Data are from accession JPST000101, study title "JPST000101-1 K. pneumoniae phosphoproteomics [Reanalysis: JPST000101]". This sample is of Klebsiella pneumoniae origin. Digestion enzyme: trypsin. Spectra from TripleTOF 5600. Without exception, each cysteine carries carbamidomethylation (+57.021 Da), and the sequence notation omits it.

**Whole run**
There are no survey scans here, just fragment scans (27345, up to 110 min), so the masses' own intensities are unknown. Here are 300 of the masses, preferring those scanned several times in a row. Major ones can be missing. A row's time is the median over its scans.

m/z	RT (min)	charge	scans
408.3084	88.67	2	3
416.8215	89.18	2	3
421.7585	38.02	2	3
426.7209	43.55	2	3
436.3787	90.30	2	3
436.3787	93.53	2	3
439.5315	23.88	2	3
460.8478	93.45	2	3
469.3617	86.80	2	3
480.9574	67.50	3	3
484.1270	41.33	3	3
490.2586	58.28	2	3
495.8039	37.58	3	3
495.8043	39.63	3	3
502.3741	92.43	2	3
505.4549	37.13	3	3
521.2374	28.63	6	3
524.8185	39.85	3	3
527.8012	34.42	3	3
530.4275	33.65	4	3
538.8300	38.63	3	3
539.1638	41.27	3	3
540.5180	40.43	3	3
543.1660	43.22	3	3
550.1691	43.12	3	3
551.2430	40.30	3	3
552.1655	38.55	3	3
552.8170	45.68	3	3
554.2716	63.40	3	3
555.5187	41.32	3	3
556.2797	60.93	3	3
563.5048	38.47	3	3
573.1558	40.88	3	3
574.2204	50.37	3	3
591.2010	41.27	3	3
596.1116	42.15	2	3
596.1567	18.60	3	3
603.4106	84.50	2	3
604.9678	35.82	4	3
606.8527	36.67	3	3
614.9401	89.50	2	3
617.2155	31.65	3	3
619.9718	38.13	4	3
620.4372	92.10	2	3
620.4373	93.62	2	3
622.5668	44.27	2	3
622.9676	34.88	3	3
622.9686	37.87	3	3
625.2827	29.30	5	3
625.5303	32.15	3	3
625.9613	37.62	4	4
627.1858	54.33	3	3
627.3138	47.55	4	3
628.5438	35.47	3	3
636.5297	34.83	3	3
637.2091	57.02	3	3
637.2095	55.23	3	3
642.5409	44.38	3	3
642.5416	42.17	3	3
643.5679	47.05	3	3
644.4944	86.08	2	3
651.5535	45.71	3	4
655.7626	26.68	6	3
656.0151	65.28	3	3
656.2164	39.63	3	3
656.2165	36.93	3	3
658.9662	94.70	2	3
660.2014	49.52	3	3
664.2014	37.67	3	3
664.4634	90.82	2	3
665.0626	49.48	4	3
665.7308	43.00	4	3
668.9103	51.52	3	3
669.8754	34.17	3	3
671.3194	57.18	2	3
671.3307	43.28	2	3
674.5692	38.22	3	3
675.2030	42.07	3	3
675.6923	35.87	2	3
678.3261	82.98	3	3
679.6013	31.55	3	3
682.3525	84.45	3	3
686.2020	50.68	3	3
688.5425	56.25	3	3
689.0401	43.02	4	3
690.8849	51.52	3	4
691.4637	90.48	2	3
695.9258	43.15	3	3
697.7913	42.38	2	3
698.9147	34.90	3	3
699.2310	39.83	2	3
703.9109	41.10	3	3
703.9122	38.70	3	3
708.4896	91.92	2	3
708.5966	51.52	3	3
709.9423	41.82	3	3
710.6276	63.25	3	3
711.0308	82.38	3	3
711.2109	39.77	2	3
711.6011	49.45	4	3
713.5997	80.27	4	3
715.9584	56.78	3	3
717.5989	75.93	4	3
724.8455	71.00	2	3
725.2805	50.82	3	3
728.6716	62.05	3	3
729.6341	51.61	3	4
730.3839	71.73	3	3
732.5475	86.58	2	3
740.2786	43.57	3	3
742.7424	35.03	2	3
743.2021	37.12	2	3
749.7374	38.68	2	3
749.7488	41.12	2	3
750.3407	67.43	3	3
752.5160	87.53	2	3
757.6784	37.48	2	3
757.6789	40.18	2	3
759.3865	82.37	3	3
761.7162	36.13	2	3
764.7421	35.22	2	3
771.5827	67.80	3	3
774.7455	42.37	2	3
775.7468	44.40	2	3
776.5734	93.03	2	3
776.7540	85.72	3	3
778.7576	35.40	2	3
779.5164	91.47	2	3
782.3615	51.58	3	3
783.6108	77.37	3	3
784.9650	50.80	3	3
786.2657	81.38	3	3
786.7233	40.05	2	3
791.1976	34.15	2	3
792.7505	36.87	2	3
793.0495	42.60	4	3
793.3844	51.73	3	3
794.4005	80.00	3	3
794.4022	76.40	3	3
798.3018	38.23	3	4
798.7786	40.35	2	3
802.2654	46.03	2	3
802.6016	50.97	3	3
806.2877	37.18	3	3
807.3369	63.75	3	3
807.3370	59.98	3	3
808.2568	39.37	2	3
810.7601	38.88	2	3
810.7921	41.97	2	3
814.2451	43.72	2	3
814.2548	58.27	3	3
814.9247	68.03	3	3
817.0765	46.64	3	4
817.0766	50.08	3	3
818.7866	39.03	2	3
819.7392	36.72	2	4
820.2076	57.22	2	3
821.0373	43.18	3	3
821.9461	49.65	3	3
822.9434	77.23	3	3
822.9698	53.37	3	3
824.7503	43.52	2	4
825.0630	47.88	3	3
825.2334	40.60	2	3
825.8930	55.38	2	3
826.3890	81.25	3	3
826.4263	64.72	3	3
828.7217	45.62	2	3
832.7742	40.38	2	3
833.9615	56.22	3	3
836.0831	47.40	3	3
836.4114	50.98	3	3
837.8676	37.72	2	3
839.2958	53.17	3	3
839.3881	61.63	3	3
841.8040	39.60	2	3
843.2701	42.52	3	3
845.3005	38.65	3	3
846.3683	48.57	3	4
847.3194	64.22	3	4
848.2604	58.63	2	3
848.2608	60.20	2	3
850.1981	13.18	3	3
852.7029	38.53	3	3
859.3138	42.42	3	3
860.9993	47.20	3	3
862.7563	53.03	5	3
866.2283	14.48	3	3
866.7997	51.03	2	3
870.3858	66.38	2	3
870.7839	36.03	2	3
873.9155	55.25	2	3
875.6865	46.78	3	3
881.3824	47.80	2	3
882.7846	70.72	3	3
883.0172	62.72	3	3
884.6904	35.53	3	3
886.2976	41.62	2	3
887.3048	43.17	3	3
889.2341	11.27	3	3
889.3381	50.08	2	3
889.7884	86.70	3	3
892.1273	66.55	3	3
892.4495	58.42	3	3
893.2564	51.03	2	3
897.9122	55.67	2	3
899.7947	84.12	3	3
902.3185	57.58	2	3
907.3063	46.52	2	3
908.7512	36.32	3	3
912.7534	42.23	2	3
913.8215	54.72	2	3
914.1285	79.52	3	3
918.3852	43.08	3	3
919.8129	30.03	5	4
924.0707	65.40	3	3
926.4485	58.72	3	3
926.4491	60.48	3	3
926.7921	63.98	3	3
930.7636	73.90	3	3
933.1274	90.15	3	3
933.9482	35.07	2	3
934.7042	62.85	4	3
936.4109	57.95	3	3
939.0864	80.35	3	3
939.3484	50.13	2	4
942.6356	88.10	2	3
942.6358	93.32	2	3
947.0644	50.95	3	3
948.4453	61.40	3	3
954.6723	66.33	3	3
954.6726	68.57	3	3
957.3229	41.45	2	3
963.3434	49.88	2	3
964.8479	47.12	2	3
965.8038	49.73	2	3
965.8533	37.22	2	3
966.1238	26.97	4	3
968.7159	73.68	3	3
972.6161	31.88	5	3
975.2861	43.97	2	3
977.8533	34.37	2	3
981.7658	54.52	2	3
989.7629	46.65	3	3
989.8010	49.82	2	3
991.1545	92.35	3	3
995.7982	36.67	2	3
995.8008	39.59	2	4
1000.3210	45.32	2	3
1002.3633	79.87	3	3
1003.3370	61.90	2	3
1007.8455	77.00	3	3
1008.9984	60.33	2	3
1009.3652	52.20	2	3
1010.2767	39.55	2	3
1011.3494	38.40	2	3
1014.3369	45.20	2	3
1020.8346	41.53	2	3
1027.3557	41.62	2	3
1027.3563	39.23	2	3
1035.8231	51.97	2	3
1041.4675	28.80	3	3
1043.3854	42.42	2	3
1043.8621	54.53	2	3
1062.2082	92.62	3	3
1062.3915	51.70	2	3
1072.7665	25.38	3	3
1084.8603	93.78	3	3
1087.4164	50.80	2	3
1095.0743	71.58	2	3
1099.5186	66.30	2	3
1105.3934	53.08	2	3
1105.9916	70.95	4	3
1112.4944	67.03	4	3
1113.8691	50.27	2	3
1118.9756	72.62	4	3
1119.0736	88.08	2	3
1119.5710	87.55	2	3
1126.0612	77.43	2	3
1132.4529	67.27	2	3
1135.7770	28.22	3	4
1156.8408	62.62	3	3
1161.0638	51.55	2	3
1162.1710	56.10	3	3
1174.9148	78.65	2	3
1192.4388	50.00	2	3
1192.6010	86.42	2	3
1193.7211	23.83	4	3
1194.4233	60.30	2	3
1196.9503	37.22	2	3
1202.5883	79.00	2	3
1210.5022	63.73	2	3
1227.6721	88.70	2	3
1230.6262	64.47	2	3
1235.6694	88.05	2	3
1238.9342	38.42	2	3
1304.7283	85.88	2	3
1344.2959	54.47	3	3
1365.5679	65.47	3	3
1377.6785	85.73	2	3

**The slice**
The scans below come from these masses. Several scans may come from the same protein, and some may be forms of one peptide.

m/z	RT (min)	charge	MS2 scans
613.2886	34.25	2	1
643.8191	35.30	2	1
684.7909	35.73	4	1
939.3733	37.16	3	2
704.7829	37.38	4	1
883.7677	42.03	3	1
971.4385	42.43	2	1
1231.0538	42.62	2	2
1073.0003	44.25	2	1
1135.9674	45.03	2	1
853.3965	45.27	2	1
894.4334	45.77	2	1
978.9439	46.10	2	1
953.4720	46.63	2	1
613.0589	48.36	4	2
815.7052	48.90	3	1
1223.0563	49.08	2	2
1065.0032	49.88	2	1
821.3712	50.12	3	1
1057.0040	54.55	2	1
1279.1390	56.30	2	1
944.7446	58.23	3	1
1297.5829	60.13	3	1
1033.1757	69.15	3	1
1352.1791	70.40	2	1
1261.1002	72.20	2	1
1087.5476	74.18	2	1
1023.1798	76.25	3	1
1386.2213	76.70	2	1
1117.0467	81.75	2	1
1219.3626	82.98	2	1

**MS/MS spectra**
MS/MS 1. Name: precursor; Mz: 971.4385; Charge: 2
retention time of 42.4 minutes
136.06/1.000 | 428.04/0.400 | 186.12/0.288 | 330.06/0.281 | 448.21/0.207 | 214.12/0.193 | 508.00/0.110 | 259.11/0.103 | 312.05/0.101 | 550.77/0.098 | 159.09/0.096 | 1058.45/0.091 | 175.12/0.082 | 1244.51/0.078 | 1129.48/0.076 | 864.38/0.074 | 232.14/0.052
Rank 1: NVLGWQDAGHAETDSEGR (probable)
Protein: CTP synthase (glutamine hydrolyzing) (IE992_07360, A0A927DXN4)
Explained peaks:
- y1, 175.12
- y2, 232.14
- y4, 448.21
- y8, 864.38
- y10, 1058.45
- y11, 1129.48
- y12, 1244.51
- b2, 214.12
- a2, 186.12
- W immonium, 159.09

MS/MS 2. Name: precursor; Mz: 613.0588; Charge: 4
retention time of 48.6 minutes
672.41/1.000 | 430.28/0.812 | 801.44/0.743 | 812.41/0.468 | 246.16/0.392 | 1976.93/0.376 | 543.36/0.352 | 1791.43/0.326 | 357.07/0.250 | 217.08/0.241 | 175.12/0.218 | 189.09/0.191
Rank 1: YGATTIAGGDGSRQPSEEELAIAR (probable)
Protein: NAD(P)H dehydrogenase (quinone) (wrbA, A0A927HSP7)
Explained peaks:
- y1, 175.12
- y2, 246.16
- y4, 430.28
- y5, 543.36
- y6, 672.41
- internal SE-CO, 189.09
- internal SE, 217.08

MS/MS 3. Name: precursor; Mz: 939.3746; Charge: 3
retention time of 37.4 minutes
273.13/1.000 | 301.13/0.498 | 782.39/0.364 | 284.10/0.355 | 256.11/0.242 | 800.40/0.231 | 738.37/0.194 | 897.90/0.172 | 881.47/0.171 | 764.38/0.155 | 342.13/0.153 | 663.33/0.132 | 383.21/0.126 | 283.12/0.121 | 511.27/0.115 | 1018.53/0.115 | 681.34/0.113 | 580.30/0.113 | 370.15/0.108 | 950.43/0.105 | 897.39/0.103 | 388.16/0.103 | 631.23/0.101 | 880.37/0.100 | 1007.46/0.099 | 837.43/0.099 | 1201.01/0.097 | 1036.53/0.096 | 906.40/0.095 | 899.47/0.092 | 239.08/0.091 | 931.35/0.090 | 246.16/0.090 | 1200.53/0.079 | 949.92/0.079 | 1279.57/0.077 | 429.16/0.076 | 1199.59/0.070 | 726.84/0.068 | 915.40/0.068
Rank 1: NWSETSDSPEDSSDYHVTTS(+79.97)QHAR (possible); alternatively NWSETSDS(+79.97)PEDSSDYHVTTSQHAR (unlikely); alternatively NWSETSDSPEDSSDYHVTT(+79.97)SQHAR (unlikely)
Localization is not certain.
Protein: Translation initiation factor IF-2 (infB, A6TEI7)
Explained peaks, taking the likeliest candidate:
- y2, 246.16
- y3, 383.21
- y4, 511.27
- y7, 880.37
- y10, 1279.57
- b2, 301.13
- b3, 388.16
- y5-H3PO4, 580.30
- y6-H3PO4, 681.34
- y7-H3PO4, 782.39
- y8-H3PO4, 881.47
- y9-H3PO4, 1018.53
- y16-H3PO4++, 906.40
- y17-H3PO4++, 949.92
- b2-H2O, 283.12
- b2-NH3, 284.10
- b3-H2O, 370.15
- a2, 273.13
- internal PED, 342.13
- internal DSPE, 429.16
- internal PEDSSD, 631.23

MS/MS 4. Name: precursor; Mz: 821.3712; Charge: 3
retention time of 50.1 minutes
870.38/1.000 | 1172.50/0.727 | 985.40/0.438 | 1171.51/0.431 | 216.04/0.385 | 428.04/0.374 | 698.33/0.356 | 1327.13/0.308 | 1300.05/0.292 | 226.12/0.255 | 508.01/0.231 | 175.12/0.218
Rank 1: IDGLHYFSDDKSVDGDQTYMR (probable)
Protein: Porin OmpC (FME62_07965, A0AAW9UTY2)
Explained peaks:
- y1, 175.12
- y5, 698.33
- y7, 870.38
- y8, 985.40
- y10, 1171.51

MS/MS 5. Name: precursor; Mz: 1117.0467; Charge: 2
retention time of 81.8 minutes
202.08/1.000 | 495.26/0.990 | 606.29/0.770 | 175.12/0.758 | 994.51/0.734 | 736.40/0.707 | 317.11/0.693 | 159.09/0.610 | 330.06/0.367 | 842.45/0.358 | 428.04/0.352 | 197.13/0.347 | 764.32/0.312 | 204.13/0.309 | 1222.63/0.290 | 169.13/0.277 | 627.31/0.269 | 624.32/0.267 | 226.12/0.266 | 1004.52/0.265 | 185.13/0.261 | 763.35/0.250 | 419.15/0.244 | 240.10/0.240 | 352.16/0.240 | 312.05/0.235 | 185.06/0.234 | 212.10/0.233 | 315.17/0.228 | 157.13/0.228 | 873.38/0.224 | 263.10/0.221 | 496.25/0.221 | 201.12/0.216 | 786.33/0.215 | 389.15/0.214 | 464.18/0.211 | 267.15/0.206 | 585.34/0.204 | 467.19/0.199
Rank 1: NSDFFGLVDGLNFALQYQGK (probable)
Protein: Porin OmpC (FME62_07965, A0AAW9UTY2)
Explained peaks:
- y2, 204.13
- y4, 495.26
- y6, 736.40
- b2, 202.08
- b3, 317.11
- b4, 464.18
- y3-NH3, 315.17
- y5-NH3, 606.29
- b2-NH3, 185.06
- b7-H2O, 763.35
- b7-NH3, 764.32
- internal FFG, 352.16
- internal DFFG, 467.19

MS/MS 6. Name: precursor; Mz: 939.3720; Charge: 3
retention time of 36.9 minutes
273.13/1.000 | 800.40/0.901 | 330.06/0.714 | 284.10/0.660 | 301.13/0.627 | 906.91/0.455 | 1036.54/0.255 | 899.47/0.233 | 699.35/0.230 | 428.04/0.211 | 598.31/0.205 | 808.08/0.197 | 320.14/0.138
Rank 1: NWSETSDS(+79.97)PEDSSDYHVTTSQHAR (unlikely); alternatively NWS(+79.97)ETSDSPEDSSDYHVTTSQHAR (unlikely); alternatively NWSETS(+79.97)DSPEDSSDYHVTTSQHAR (unlikely); alternatively NWSETSDSPEDSS(+79.97)DYHVTTSQHAR (unlikely)
Localization is not certain.
Protein: Translation initiation factor IF-2 (infB, A6TEI7), if the peptide is right
Explained peaks, taking the likeliest candidate:
- y5, 598.31
- y6, 699.35
- y7, 800.40
- y8, 899.47
- y9, 1036.54
- b2, 301.13
- y16-NH3++, 906.91
- b2-NH3, 284.10
- a2, 273.13

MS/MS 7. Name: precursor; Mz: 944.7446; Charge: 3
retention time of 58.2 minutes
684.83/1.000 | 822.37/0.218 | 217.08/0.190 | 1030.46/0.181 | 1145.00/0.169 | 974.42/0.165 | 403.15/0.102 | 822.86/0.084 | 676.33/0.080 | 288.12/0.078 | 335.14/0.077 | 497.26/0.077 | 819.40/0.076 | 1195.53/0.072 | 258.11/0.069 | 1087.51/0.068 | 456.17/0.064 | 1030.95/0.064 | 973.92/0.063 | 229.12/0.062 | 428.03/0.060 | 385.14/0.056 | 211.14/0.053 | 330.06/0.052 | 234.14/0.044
Rank 1: TDADAADLITSDCDPYDREFITGDR (probable)
Protein: Isocitrate lyase (aceA, A0A377XIV1)
Explained peaks:
- y8++, 497.26
- y11++, 684.83
- y13++, 822.37
- y16++, 973.92
- y17++, 1030.46
- b2, 217.08
- b3, 288.12
- b4, 403.15
- y7-H2O, 819.40
- y11-NH3++, 676.33
- b4-H2O, 385.14
- b5-H2O, 456.17
- internal DL, 229.12
- internal ADA, 258.11

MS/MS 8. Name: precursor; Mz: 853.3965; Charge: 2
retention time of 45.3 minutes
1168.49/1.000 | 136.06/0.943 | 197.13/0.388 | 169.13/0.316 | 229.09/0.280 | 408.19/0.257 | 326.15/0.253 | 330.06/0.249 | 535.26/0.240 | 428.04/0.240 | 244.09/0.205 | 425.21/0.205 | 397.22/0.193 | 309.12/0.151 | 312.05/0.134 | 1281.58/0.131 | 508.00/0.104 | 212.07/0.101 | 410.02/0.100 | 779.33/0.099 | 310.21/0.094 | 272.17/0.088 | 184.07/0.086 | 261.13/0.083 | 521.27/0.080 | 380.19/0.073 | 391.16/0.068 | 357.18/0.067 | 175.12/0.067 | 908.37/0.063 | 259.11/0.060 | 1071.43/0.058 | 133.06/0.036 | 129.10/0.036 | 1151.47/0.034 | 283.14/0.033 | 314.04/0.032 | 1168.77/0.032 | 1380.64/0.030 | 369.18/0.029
Rank 1: NNPVIPYEEDCVTR (confident)
Protein: Ethanolamine ammonia-lyase large subunit (eutB_3, A0A378FZR4)
Explained peaks:
- y1, 175.12
- y4, 535.26
- y6, 779.33
- y7, 908.37
- y8, 1071.43
- y9, 1168.49
- y10, 1281.58
- y11, 1380.64
- b2, 229.09
- b3, 326.15
- b4, 425.21
- y9-NH3, 1151.47
- b2-NH3, 212.07
- b3-NH3, 309.12
- b4-NH3, 408.19
- b5-NH3, 521.27
- a4, 397.22
- internal PV-CO, 169.13
- internal PV, 197.13
- internal PVI, 310.21

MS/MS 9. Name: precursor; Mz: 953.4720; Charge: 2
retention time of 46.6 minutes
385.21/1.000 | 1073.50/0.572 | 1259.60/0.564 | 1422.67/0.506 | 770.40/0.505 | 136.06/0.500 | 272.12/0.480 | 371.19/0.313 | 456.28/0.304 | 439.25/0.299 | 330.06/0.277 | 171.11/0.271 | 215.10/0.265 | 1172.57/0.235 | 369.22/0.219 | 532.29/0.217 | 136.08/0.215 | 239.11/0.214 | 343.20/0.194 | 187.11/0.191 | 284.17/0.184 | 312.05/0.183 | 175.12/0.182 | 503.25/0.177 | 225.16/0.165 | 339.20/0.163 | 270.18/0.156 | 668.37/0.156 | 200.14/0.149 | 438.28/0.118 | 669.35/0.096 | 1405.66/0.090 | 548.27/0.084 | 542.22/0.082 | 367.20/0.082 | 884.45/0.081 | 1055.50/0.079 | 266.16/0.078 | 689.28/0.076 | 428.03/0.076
Rank 1: LGVDVYSVSTDTHFTHK (confident)
Protein: Alkyl hydroperoxide reductase C (ahpC, A6T679)
Explained peaks:
- y2, 284.17
- y4, 532.29
- y5, 669.35
- y6, 770.40
- y9, 1073.50
- y10, 1172.57
- y11, 1259.60
- y12, 1422.67
- b2, 171.11
- b3, 270.18
- b4, 385.21
- y2-H2O, 266.16
- y9-H2O, 1055.50
- y12-NH3, 1405.66
- b4-H2O, 367.20
- internal SV, 187.11
- internal VD, 215.10
- internal TH, 239.11
- internal GVD, 272.12
- internal GVDV, 371.19
- Y immonium, 136.08

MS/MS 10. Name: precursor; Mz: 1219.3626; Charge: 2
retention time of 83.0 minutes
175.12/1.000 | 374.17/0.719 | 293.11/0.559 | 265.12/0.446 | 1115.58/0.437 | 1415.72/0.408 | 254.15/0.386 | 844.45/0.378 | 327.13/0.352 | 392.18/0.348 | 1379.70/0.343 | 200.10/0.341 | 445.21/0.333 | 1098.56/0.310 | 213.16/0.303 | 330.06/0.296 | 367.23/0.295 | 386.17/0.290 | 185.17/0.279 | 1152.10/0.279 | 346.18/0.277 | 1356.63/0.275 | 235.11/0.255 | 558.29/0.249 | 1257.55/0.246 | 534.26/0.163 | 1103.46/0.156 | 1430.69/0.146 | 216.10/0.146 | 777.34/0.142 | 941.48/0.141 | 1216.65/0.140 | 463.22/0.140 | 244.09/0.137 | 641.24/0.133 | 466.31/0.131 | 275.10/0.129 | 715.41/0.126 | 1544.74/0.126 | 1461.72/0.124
Rank 1: unassigned

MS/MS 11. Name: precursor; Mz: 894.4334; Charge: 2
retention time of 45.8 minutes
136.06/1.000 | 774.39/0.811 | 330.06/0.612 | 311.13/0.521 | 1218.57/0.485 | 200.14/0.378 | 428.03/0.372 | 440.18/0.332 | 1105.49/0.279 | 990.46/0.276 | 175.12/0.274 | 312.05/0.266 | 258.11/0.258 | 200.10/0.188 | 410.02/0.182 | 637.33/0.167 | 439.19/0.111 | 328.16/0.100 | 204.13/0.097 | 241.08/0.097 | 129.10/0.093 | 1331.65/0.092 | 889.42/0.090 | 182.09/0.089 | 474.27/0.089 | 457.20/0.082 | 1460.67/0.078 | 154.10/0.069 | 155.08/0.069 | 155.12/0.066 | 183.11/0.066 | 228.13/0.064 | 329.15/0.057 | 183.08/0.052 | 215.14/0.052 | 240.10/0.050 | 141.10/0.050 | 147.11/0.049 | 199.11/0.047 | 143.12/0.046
Rank 1: QAQEILDTDHYGLER (confident)
Protein: Lon protease (lon, A0A378F9M6)
Explained peaks:
- y1, 175.12
- y4, 474.27
- y5, 637.33
- y6, 774.39
- y7, 889.42
- y8, 990.46
- y9, 1105.49
- y10, 1218.57
- y11, 1331.65
- b2, 200.10
- b3, 328.16
- b4, 457.20
- b2-H2O, 182.09
- b2-NH3, 183.08
- b3-NH3, 311.13
- b4-H2O, 439.19
- b4-NH3, 440.18
- internal QE-H2O, 240.10
- internal QE, 258.11
- internal AQE, 329.15

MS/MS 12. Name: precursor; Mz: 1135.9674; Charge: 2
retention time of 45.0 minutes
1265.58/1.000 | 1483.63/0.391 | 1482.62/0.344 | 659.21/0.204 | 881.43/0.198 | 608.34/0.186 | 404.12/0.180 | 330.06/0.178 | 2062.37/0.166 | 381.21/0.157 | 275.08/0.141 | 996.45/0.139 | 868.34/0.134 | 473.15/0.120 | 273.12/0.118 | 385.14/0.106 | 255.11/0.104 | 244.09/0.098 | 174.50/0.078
Rank 1: ANSCNEIGCPGDDTGDNISFK (probable)
Protein: WbbM protein (wbbM, Q48484)
Explained peaks:
- y3, 381.21
- y5, 608.34
- y8, 881.43
- y9, 996.45
- y12, 1265.58
- y14, 1482.62
- b3, 273.12
- b3-H2O, 255.11
- b6-NH3, 659.21
- internal NE, 244.09
- internal CN, 275.08
- internal PGDD, 385.14
- internal CNE, 404.12
- y14 isotope, 1483.63

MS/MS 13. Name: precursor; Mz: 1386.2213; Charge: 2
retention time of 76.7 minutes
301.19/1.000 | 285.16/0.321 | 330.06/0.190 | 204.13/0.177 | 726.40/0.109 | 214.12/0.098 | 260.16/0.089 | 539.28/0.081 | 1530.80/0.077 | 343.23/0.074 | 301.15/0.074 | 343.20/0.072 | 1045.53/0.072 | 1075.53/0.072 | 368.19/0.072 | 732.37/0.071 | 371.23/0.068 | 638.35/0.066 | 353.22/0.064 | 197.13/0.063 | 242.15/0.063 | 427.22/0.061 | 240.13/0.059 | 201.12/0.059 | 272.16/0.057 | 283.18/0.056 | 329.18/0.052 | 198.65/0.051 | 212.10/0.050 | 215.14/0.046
Rank 1: VGQVTGLAWTEVGGDLLTIETACVPGK (probable)
Protein: Lon protease (lon, A0A378F9M6)
Explained peaks:
- y2, 204.13
- y3, 301.19
- y7, 732.37
- y10, 1075.53
- y15, 1530.80
- b3, 285.16
- y3-H2O, 283.18
- b7-NH3, 638.35
- internal VP, 197.13
- internal VT, 201.12
- internal VGG, 214.12
- internal LT, 215.14
- internal GLA, 242.15
- internal TGL, 272.16
- internal QVT, 329.18
- internal TGLA, 343.20
- internal VTGL, 371.23

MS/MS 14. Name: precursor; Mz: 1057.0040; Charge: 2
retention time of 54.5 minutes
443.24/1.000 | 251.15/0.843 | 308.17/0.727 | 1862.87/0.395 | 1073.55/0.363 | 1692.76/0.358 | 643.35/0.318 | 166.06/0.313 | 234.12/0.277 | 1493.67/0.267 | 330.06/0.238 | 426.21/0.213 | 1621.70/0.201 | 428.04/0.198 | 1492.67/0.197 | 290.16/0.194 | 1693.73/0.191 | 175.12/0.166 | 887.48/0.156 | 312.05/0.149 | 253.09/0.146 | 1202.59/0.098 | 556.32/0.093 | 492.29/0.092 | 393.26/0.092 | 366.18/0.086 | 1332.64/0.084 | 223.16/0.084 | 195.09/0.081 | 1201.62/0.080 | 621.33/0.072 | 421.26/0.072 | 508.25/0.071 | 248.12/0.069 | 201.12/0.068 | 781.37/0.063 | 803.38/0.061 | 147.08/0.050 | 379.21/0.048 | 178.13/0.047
Rank 1: IHGLAECMQGEMISLPGNR (confident)
Protein: ATP synthase subunit alpha (atpA, A6TG38)
Explained peaks:
- y1, 175.12
- y4, 443.24
- y5, 556.32
- y6, 643.35
- y8, 887.48
- y10, 1073.55
- y11, 1201.62
- y12, 1332.64
- y13, 1492.67
- y14, 1621.70
- y15, 1692.76
- y17, 1862.87
- b2, 251.15
- b3, 308.17
- b4, 421.26
- b5, 492.29
- b6, 621.33
- b7, 781.37
- y4-NH3, 426.21
- b3-H2O, 290.16
- a2, 223.16
- a4, 393.26
- internal HG, 195.09
- internal IS, 201.12
- internal HGLA, 379.21
- y13 isotope, 1493.67

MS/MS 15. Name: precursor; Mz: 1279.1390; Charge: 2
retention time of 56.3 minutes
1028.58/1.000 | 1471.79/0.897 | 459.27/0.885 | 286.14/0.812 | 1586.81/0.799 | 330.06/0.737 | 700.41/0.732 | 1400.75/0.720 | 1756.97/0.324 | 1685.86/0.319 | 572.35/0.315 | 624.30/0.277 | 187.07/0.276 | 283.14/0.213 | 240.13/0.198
Rank 1: GEVVNAACAVDAGSIDQTVQLGQVR (probable)
Protein: Fimbrial subunit type 1 (fim, P12903)
Explained peaks:
- y4, 459.27
- y5, 572.35
- y6, 700.41
- y9, 1028.58
- y13, 1400.75
- y14, 1471.79
- y15, 1586.81
- y16, 1685.86
- b2, 187.07
- b3, 286.14
- b7-NH3, 624.30

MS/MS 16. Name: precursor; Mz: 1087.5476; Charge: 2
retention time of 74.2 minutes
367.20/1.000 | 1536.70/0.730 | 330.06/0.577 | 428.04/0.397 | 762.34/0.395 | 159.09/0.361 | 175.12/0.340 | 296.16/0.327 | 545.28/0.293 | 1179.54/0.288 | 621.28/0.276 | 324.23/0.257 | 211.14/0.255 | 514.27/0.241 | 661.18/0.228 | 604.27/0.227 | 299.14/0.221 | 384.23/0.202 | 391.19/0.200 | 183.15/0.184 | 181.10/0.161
Rank 1: NSPILILDEATSALDTESER (probable)
Protein: Lipid A ABC transporter ATP-binding protein/permease MsbA (msbA, A0A5D3JQI7)
Explained peaks:
- y1, 175.12
- y3, 391.19
- y5, 621.28
- y11, 1179.54
- y14, 1536.70
- b3, 299.14
- internal PIL, 324.23

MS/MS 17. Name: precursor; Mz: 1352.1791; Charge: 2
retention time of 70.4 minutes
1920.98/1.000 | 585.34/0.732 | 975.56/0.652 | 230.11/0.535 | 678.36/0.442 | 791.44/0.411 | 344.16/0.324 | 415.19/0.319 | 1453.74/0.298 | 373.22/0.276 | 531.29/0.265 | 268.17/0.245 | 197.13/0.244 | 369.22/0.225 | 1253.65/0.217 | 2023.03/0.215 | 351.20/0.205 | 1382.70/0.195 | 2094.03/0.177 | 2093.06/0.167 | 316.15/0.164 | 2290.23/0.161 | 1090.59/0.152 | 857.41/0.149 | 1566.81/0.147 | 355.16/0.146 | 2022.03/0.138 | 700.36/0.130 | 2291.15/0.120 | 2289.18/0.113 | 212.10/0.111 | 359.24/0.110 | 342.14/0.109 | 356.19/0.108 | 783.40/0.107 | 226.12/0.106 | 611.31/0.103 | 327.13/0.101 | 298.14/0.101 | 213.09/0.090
Rank 1: TQNAPVATPQELAEYDAIIFGTPTR (probable)
Protein: NAD(P)H dehydrogenase (quinone) (wrbA, A0A927HSP7)
Explained peaks:
- y3, 373.22
- y5, 531.29
- y6, 678.36
- y7, 791.44
- y9, 975.56
- y10, 1090.59
- y11, 1253.65
- y12, 1382.70
- y13, 1453.74
- y14, 1566.81
- y17, 1920.98
- y18, 2022.03
- y19, 2093.06
- y21, 2289.18
- b2, 230.11
- b3, 344.16
- b4, 415.19
- b6, 611.31
- b8, 783.40
- y3-NH3, 356.19
- b2-H2O, 212.10
- b2-NH3, 213.09
- b3-NH3, 327.13
- internal PV, 197.13
- internal PQ, 226.12
- internal APV, 268.17
- internal PQE, 355.16
- internal PVAT, 369.22
- y18 isotope, 2023.03

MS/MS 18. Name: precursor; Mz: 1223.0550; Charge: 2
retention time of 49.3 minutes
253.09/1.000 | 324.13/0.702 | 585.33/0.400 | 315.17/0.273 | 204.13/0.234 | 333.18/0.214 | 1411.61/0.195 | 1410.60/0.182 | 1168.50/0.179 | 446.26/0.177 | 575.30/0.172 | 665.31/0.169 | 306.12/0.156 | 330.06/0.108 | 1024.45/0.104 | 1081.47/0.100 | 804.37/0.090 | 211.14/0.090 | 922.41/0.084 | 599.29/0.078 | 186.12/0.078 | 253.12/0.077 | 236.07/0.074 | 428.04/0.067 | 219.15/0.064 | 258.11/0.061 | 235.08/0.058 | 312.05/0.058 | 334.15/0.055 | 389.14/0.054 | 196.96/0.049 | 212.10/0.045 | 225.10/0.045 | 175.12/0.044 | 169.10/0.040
Rank 1: DHAPLMQEINQSGGYNDEIEGK (confident)
Protein: ATP synthase subunit alpha (atpA, A6TG38)
Explained peaks:
- y2, 204.13
- y3, 333.18
- y4, 446.26
- y5, 575.30
- y7, 804.37
- y9, 1024.45
- y10, 1081.47
- y11, 1168.50
- y13, 1410.60
- b2, 253.09
- b3, 324.13
- b6, 665.31
- b8, 922.41
- y2-H2O, 186.12
- y3-H2O, 315.17
- b2-H2O, 235.08
- b3-H2O, 306.12
- a2, 225.10
- internal AP, 169.10
- internal PL, 211.14
- internal QE, 258.11
- internal PLMQE, 599.29
- y13 isotope, 1411.61

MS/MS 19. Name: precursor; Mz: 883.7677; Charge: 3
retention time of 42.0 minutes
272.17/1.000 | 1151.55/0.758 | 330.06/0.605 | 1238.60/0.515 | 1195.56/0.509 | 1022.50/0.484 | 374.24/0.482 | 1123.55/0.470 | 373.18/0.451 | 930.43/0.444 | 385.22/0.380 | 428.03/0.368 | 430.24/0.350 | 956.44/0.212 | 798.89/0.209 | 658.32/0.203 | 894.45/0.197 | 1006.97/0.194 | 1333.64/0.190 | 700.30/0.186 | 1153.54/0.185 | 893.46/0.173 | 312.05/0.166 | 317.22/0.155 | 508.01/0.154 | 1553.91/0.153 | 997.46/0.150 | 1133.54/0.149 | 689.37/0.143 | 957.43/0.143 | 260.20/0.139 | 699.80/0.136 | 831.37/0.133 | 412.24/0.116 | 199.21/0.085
Rank 1: RTDEQNSVPALGRGDNAETYTGGLK (probable)
Protein: Porin OmpC (FME62_07965, A0AAW9UTY2)
Explained peaks:
- y2, 260.20
- y3, 317.22
- y4, 374.24
- b3, 373.18
- b7, 831.37
- b8, 930.43
- b15++, 798.89
- b23++, 1195.56
- y24-NH3++, 1238.60
- b19-H2O++, 997.46

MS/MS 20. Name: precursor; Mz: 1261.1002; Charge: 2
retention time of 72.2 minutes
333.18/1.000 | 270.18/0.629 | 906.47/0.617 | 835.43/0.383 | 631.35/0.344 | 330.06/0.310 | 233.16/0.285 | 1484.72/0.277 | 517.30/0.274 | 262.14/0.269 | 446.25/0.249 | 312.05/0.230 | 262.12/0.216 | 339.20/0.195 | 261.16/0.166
Rank 1: GVLFNSGEFSGLDYEAGFNAIADK (probable)
Protein: Leucine--tRNA ligase (leuS, A6T6A3)
Explained peaks:
- y2, 262.14
- y3, 333.18
- y4, 446.25
- y5, 517.30
- y6, 631.35
- y8, 835.43
- y9, 906.47
- b3, 270.18
- internal LF-CO, 233.16
- internal LF, 261.16

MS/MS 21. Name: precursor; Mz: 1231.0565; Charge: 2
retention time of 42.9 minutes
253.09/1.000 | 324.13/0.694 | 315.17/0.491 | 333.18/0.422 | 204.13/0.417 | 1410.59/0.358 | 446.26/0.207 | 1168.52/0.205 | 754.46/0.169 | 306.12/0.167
Against scan 18, the neutral mass is about 16.00 Da heavier. Recurring here: that scan's b2, b3, y2, y3, y4, y11 and y13.
Rank 1: DHAPLM(+15.99)QEINQSGGYNDEIEGK (probable)
Protein: ATP synthase subunit alpha (atpA, A6TG38)
Explained peaks:
- y2, 204.13
- y3, 333.18
- y4, 446.26
- y11, 1168.52
- y13, 1410.59
- b2, 253.09
- b3, 324.13
- y3-H2O, 315.17
- b3-H2O, 306.12

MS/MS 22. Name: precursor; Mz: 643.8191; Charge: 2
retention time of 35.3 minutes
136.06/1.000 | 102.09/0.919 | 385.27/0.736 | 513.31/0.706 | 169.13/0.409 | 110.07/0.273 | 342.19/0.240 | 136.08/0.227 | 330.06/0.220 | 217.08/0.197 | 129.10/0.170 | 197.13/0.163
Rank 1: TDEQNSVPALGR (possible)
Protein: Porin OmpC (FME62_07965, A0AAW9UTY2), if the peptide is right
Explained peaks:
- y5, 513.31
- b2, 217.08

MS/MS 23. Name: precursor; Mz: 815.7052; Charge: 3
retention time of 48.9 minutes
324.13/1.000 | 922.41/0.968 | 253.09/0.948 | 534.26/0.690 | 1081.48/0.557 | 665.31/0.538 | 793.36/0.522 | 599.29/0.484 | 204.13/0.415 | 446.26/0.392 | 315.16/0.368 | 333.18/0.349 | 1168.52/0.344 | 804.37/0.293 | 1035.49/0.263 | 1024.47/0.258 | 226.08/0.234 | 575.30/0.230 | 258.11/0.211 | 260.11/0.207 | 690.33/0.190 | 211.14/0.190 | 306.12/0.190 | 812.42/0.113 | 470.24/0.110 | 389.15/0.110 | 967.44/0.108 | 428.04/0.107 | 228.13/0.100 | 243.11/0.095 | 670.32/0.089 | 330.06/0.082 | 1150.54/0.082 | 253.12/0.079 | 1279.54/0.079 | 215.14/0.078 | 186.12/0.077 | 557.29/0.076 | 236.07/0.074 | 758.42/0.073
Same neutral mass as scan 18, at another charge and at about the same time. Shared peaks include that scan's y2, y3, y4, y5, y7, y9, y10 and y11.
Rank 1: DHAPLMQEINQSGGYNDEIEGK (confident)
Protein: ATP synthase subunit alpha (atpA, A6TG38)
Explained peaks:
- y2, 204.13
- y3, 333.18
- y4, 446.26
- y5, 575.30
- y6, 690.33
- y7, 804.37
- y8, 967.44
- y9, 1024.47
- y10, 1081.48
- y11, 1168.52
- b2, 253.09
- b3, 324.13
- b5, 534.26
- b6, 665.31
- b7, 793.36
- b8, 922.41
- b9, 1035.49
- y2-H2O, 186.12
- y3-H2O, 315.16
- y5-H2O, 557.29
- y12-NH3, 1279.54
- b3-H2O, 306.12
- internal PL, 211.14
- internal IN, 228.13
- internal NQ, 243.11
- internal QE, 258.11
- internal MQ, 260.11
- internal MQE, 389.15
- internal PLMQ, 470.24
- internal PLMQE, 599.29

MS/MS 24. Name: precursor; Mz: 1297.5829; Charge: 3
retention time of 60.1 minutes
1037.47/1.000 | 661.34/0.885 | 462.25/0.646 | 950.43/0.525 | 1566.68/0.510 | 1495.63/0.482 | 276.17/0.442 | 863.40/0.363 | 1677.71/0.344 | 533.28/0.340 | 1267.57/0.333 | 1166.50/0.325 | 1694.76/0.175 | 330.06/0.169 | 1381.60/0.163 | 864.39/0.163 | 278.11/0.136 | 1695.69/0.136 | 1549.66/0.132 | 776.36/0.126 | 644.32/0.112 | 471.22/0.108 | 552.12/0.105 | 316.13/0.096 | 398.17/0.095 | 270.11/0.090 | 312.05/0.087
Rank 1: GETQINDQLTGYGQWEYNVQANNTESSSDQAWTR (probable)
Protein: Porin OmpC (FME62_07965, A0AAW9UTY2)
Explained peaks:
- y2, 276.17
- y3, 462.25
- y4, 533.28
- y5, 661.34
- y6, 776.36
- y7, 863.40
- y8, 950.43
- y9, 1037.47
- y10, 1166.50
- y11, 1267.57
- y12, 1381.60
- y13, 1495.63
- y14, 1566.68
- y15, 1694.76
- y5-NH3, 644.32
- y14-NH3, 1549.66
- y15-NH3, 1677.71
- b3-H2O, 270.11
- b4-H2O, 398.17
- internal YN, 278.11
- internal WE, 316.13
- internal QIND, 471.22

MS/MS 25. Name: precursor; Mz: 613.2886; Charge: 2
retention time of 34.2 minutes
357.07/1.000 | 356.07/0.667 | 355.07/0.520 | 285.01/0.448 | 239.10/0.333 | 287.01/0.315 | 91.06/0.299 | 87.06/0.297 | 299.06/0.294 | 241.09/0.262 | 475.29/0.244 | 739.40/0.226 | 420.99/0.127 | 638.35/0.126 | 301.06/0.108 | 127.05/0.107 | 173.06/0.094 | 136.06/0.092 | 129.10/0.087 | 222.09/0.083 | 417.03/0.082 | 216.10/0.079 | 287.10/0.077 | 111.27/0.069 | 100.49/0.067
Rank 1: GDNAETYTGGLK (probable)
Protein: Porin OmpC (FME62_07965, A0AAW9UTY2)
Explained peaks:
- y5, 475.29
- y6, 638.35
- y7, 739.40
- b2, 173.06
- b3, 287.10
- y1-H2O, 129.10
- N immonium, 87.06

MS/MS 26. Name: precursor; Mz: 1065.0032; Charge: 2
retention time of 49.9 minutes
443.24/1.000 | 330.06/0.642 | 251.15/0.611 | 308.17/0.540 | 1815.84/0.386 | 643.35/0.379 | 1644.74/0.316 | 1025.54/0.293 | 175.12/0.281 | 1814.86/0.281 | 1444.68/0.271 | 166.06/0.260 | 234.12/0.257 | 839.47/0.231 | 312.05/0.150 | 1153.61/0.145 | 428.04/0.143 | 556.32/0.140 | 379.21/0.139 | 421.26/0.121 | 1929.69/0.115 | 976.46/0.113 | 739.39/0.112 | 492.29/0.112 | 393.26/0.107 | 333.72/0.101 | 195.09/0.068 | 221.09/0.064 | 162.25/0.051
Compared with scan 14, the neutral mass is about 16.00 Da heavier. Recurring here: that scan's b2, b3, b4, b5, y1, y4, y5 and y6.
Rank 1: IHGLAECM(+15.99)QGEMISLPGNR (likely); alternatively IHGLAECMQGEM(+15.99)ISLPGNR (unlikely)
Localization is not certain.
Protein: ATP synthase subunit alpha (atpA, A6TG38)
Explained peaks, taking the likeliest candidate:
- y1, 175.12
- y4, 443.24
- y5, 556.32
- y6, 643.35
- b2, 251.15
- b3, 308.17
- b4, 421.26
- b5, 492.29
- y15-CH4SO, 1644.74
- y17-CH4SO, 1814.86
- a4, 393.26
- internal HG, 195.09
- internal HGLA, 379.21

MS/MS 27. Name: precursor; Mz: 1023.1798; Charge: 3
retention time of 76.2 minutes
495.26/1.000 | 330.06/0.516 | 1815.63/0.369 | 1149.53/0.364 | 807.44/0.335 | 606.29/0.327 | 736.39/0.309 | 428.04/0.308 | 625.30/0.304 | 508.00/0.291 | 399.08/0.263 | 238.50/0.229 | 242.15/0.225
Rank 1: ANGVATYRNSDFFGLVDGLNFALQYQGK at M+2 (possible)
Protein: Porin OmpC (FME62_07965, A0AAW9UTY2), if the peptide is right
Explained peaks:
- y4, 495.26
- y6, 736.39
- y7, 807.44
- b11, 1149.53
- y5-NH3, 606.29
- internal LQ, 242.15

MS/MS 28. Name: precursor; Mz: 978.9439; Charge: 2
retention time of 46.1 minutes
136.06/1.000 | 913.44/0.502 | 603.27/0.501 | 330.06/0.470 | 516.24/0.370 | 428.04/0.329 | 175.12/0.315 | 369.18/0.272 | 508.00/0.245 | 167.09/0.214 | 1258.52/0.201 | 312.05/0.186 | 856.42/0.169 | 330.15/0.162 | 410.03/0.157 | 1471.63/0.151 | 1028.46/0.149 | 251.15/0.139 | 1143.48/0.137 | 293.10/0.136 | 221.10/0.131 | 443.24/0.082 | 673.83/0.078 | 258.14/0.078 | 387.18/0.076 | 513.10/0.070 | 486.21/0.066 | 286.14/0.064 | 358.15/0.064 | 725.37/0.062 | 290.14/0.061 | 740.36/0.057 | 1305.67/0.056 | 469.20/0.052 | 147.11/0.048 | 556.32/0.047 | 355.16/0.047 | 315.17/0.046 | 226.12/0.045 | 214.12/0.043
Rank 1: DGITVNVDDDGPGVSPEDR (confident)
Protein: histidine kinase (cpxA, A0A0W8ALP6)
Explained peaks:
- y1, 175.12
- y2, 290.14
- y4, 516.24
- y5, 603.27
- y8, 856.42
- y9, 913.44
- y10, 1028.46
- y11, 1143.48
- y12, 1258.52
- y14, 1471.63
- b3, 286.14
- b4, 387.18
- b4-H2O, 369.18
- a3, 258.14
- internal VN, 214.12
- internal TVN, 315.17

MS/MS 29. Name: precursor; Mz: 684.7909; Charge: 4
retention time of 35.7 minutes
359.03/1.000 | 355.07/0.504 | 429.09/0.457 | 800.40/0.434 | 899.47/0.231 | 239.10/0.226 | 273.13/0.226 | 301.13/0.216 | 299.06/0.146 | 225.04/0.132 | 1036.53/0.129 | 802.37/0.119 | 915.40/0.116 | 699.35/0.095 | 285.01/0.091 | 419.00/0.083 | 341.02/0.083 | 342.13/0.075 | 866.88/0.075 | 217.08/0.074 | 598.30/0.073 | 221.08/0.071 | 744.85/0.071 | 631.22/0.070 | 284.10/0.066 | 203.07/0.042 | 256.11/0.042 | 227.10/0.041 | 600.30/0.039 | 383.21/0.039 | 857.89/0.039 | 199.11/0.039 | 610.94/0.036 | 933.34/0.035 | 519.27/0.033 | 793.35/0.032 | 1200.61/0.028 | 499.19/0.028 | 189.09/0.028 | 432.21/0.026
Rank 1: NWSETSDSPEDSSDYHVTTSQHAR (confident)
Protein: Translation initiation factor IF-2 (infB, A6TEI7)
Explained peaks:
- y3, 383.21
- y5, 598.30
- y6, 699.35
- y7, 800.40
- y8, 899.47
- y9, 1036.53
- y10++, 600.30
- y13++, 744.85
- y15++, 866.88
- y16++, 915.40
- b2, 301.13
- y14-H2O++, 793.35
- b2-NH3, 284.10
- b4-H2O, 499.19
- a2, 273.13
- internal PED, 342.13
- internal PEDSSD, 631.22

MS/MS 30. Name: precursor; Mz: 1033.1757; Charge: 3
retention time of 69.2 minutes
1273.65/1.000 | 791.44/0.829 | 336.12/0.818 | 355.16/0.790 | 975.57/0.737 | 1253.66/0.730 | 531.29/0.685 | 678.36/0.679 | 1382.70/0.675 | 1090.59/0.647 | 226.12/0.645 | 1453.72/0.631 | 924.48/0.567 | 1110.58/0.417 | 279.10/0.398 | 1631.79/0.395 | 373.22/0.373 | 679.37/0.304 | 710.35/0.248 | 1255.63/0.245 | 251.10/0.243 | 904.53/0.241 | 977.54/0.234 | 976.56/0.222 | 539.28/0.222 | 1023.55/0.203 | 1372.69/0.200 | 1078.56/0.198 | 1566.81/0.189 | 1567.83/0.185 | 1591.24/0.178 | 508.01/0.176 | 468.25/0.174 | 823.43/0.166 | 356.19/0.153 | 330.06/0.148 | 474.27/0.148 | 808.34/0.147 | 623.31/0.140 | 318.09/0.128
Rank 1: AGGKT(+79.97)QNAPVATPQELAEYDAIIFGTPTR at M+1 (probable); alternatively AGGKTQNAPVAT(+79.97)PQELAEYDAIIFGTPTR at M+1 (unlikely)
Localization is not certain.
Protein: NAD(P)H dehydrogenase (quinone) (wrbA, A0A927HSP7)
Explained peaks, taking the likeliest candidate:
- y3, 373.22
- y4, 474.27
- y5, 531.29
- y6, 678.36
- y7, 791.44
- y8, 904.53
- y9, 975.57
- y10, 1090.59
- y11, 1253.66
- y12, 1382.70
- y13, 1453.72
- y14, 1566.81
- b8, 808.34
- y3-NH3, 356.19
- b8-H3PO4, 710.35
- b12-H3PO4, 1078.56
- internal PQ, 226.12
- internal YD-CO, 251.10
- internal YD, 279.10
- internal PQE, 355.16
- internal PQELA, 539.28

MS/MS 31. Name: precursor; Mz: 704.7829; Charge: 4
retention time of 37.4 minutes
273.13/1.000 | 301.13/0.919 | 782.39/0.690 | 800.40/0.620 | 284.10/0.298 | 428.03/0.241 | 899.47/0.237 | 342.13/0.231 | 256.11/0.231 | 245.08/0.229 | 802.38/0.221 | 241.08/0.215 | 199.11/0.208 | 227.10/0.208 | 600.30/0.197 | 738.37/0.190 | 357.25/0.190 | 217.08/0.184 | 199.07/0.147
Rank 1: NWSETSDS(+79.97)PEDSSDYHVTTSQHAR (unlikely); alternatively NWSETSDSPEDS(+79.97)SDYHVTTSQHAR (unlikely); alternatively NWSETS(+79.97)DSPEDSSDYHVTTSQHAR (unlikely); alternatively NWS(+79.97)ETSDSPEDSSDYHVTTSQHAR (unlikely)
Localization is not certain.
Protein: Translation initiation factor IF-2 (infB, A6TEI7), if the peptide is right
Explained peaks, taking the likeliest candidate:
- y7, 800.40
- y8, 899.47
- y10++, 600.30
- b2, 301.13
- y7-H2O, 782.39
- b2-NH3, 284.10
- a2, 273.13
- internal SE-H2O, 199.07
- internal PE-CO, 199.11
- internal SE, 217.08
- internal PE, 227.10
- internal ED, 245.08
- internal PED, 342.13

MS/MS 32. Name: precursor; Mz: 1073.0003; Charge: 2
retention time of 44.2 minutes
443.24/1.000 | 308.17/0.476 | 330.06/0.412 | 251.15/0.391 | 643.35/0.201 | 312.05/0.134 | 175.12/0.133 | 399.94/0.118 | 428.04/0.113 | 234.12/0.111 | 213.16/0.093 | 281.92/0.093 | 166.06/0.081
Against scan 14, this peptide measures about 31.99 Da heavier. Shared peaks include scan 14's b2, b3, y1, y4 and y6.
Rank 1: IHGLAECM(+15.99)QGEM(+15.99)ISLPGNR (probable)
Protein: ATP synthase subunit alpha (atpA, A6TG38)
Explained peaks:
- y1, 175.12
- y4, 443.24
- y6, 643.35
- b2, 251.15
- b3, 308.17

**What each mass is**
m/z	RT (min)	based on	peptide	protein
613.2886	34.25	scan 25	GDNAETYTGGLK	Porin OmpC (A0AAW9UTY2)
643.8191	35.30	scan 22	TDEQNSVPALGR (uncertain)	Porin OmpC (A0AAW9UTY2), if the peptide is right
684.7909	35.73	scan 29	NWSETSDSPEDSSDYHVTTSQHAR	infB
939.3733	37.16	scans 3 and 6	NWSETSDSPEDSSDYHVTTS(+79.97)QHAR (site uncertain)	infB
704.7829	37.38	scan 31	NWSETSDS(+79.97)PEDSSDYHVTTSQHAR (only a guess)	infB, if the peptide is right
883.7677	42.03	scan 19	RTDEQNSVPALGRGDNAETYTGGLK	Porin OmpC (A0AAW9UTY2)
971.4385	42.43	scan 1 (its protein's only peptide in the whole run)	NVLGWQDAGHAETDSEGR	CTP synthase (glutamine hydrolyzing) (A0A927DXN4) (rests on one peptide)
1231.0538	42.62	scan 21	DHAPLM(+15.99)QEINQSGGYNDEIEGK	atpA
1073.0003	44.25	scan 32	IHGLAECM(+15.99)QGEM(+15.99)ISLPGNR	atpA
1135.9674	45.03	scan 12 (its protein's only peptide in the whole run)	ANSCNEIGCPGDDTGDNISFK	wbbM (rests on one peptide)
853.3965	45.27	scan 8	NNPVIPYEEDCVTR	Ethanolamine ammonia-lyase large subunit (A0A378FZR4)
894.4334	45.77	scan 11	QAQEILDTDHYGLER	lon
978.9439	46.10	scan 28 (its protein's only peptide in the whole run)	DGITVNVDDDGPGVSPEDR	cpxA (rests on one peptide)
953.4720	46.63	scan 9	LGVDVYSVSTDTHFTHK	ahpC
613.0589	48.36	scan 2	YGATTIAGGDGSRQPSEEELAIAR	wrbA
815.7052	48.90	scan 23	DHAPLMQEINQSGGYNDEIEGK	atpA
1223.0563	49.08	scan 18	DHAPLMQEINQSGGYNDEIEGK	atpA
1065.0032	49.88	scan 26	IHGLAECM(+15.99)QGEMISLPGNR (site uncertain)	atpA
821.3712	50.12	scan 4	IDGLHYFSDDKSVDGDQTYMR	Porin OmpC (A0AAW9UTY2)
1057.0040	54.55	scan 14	IHGLAECMQGEMISLPGNR	atpA
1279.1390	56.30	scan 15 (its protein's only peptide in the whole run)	GEVVNAACAVDAGSIDQTVQLGQVR	fim (rests on one peptide)
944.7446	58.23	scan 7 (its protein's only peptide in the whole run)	TDADAADLITSDCDPYDREFITGDR	aceA (rests on one peptide)
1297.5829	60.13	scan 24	GETQINDQLTGYGQWEYNVQANNTESSSDQAWTR	Porin OmpC (A0AAW9UTY2)
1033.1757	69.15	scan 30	AGGKT(+79.97)QNAPVATPQELAEYDAIIFGTPTR at M+1 (site uncertain)	wrbA
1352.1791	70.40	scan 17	TQNAPVATPQELAEYDAIIFGTPTR	wrbA
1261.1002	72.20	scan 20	GVLFNSGEFSGLDYEAGFNAIADK	leuS
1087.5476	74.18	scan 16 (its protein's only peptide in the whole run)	NSPILILDEATSALDTESER	msbA (rests on one peptide)
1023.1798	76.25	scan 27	ANGVATYRNSDFFGLVDGLNFALQYQGK at M+2 (uncertain)	Porin OmpC (A0AAW9UTY2), if the peptide is right
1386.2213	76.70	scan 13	VGQVTGLAWTEVGGDLLTIETACVPGK	lon
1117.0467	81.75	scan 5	NSDFFGLVDGLNFALQYQGK	Porin OmpC (A0AAW9UTY2)
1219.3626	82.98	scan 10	no label	-

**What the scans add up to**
- Scans 2, 17 and 30: 3 peptides of NAD(P)H dehydrogenase (quinone) (wrbA, A0A927HSP7). These scans cover residues 51-79 and 161-184 of its 199 residues.
- Scans 4, 5, 19, 24 and 25: 5 peptides of Porin OmpC (FME62_07965, A0AAW9UTY2). These scans cover residues 38-58, 63-96, 155-174 and 221-245 of its 365 residues. Scans 22 and 27 may belong here too.
- Scans 11 and 13: 2 peptides of Lon protease (lon, A0A378F9M6). These scans cover residues 333-347 and 613-639 of its 802 residues.
- Scans 14, 18, 21, 23, 26 and 32: 2 peptides of ATP synthase subunit alpha (atpA, A6TG38). These scans cover residues 41-59 and 478-499 of its 513 residues.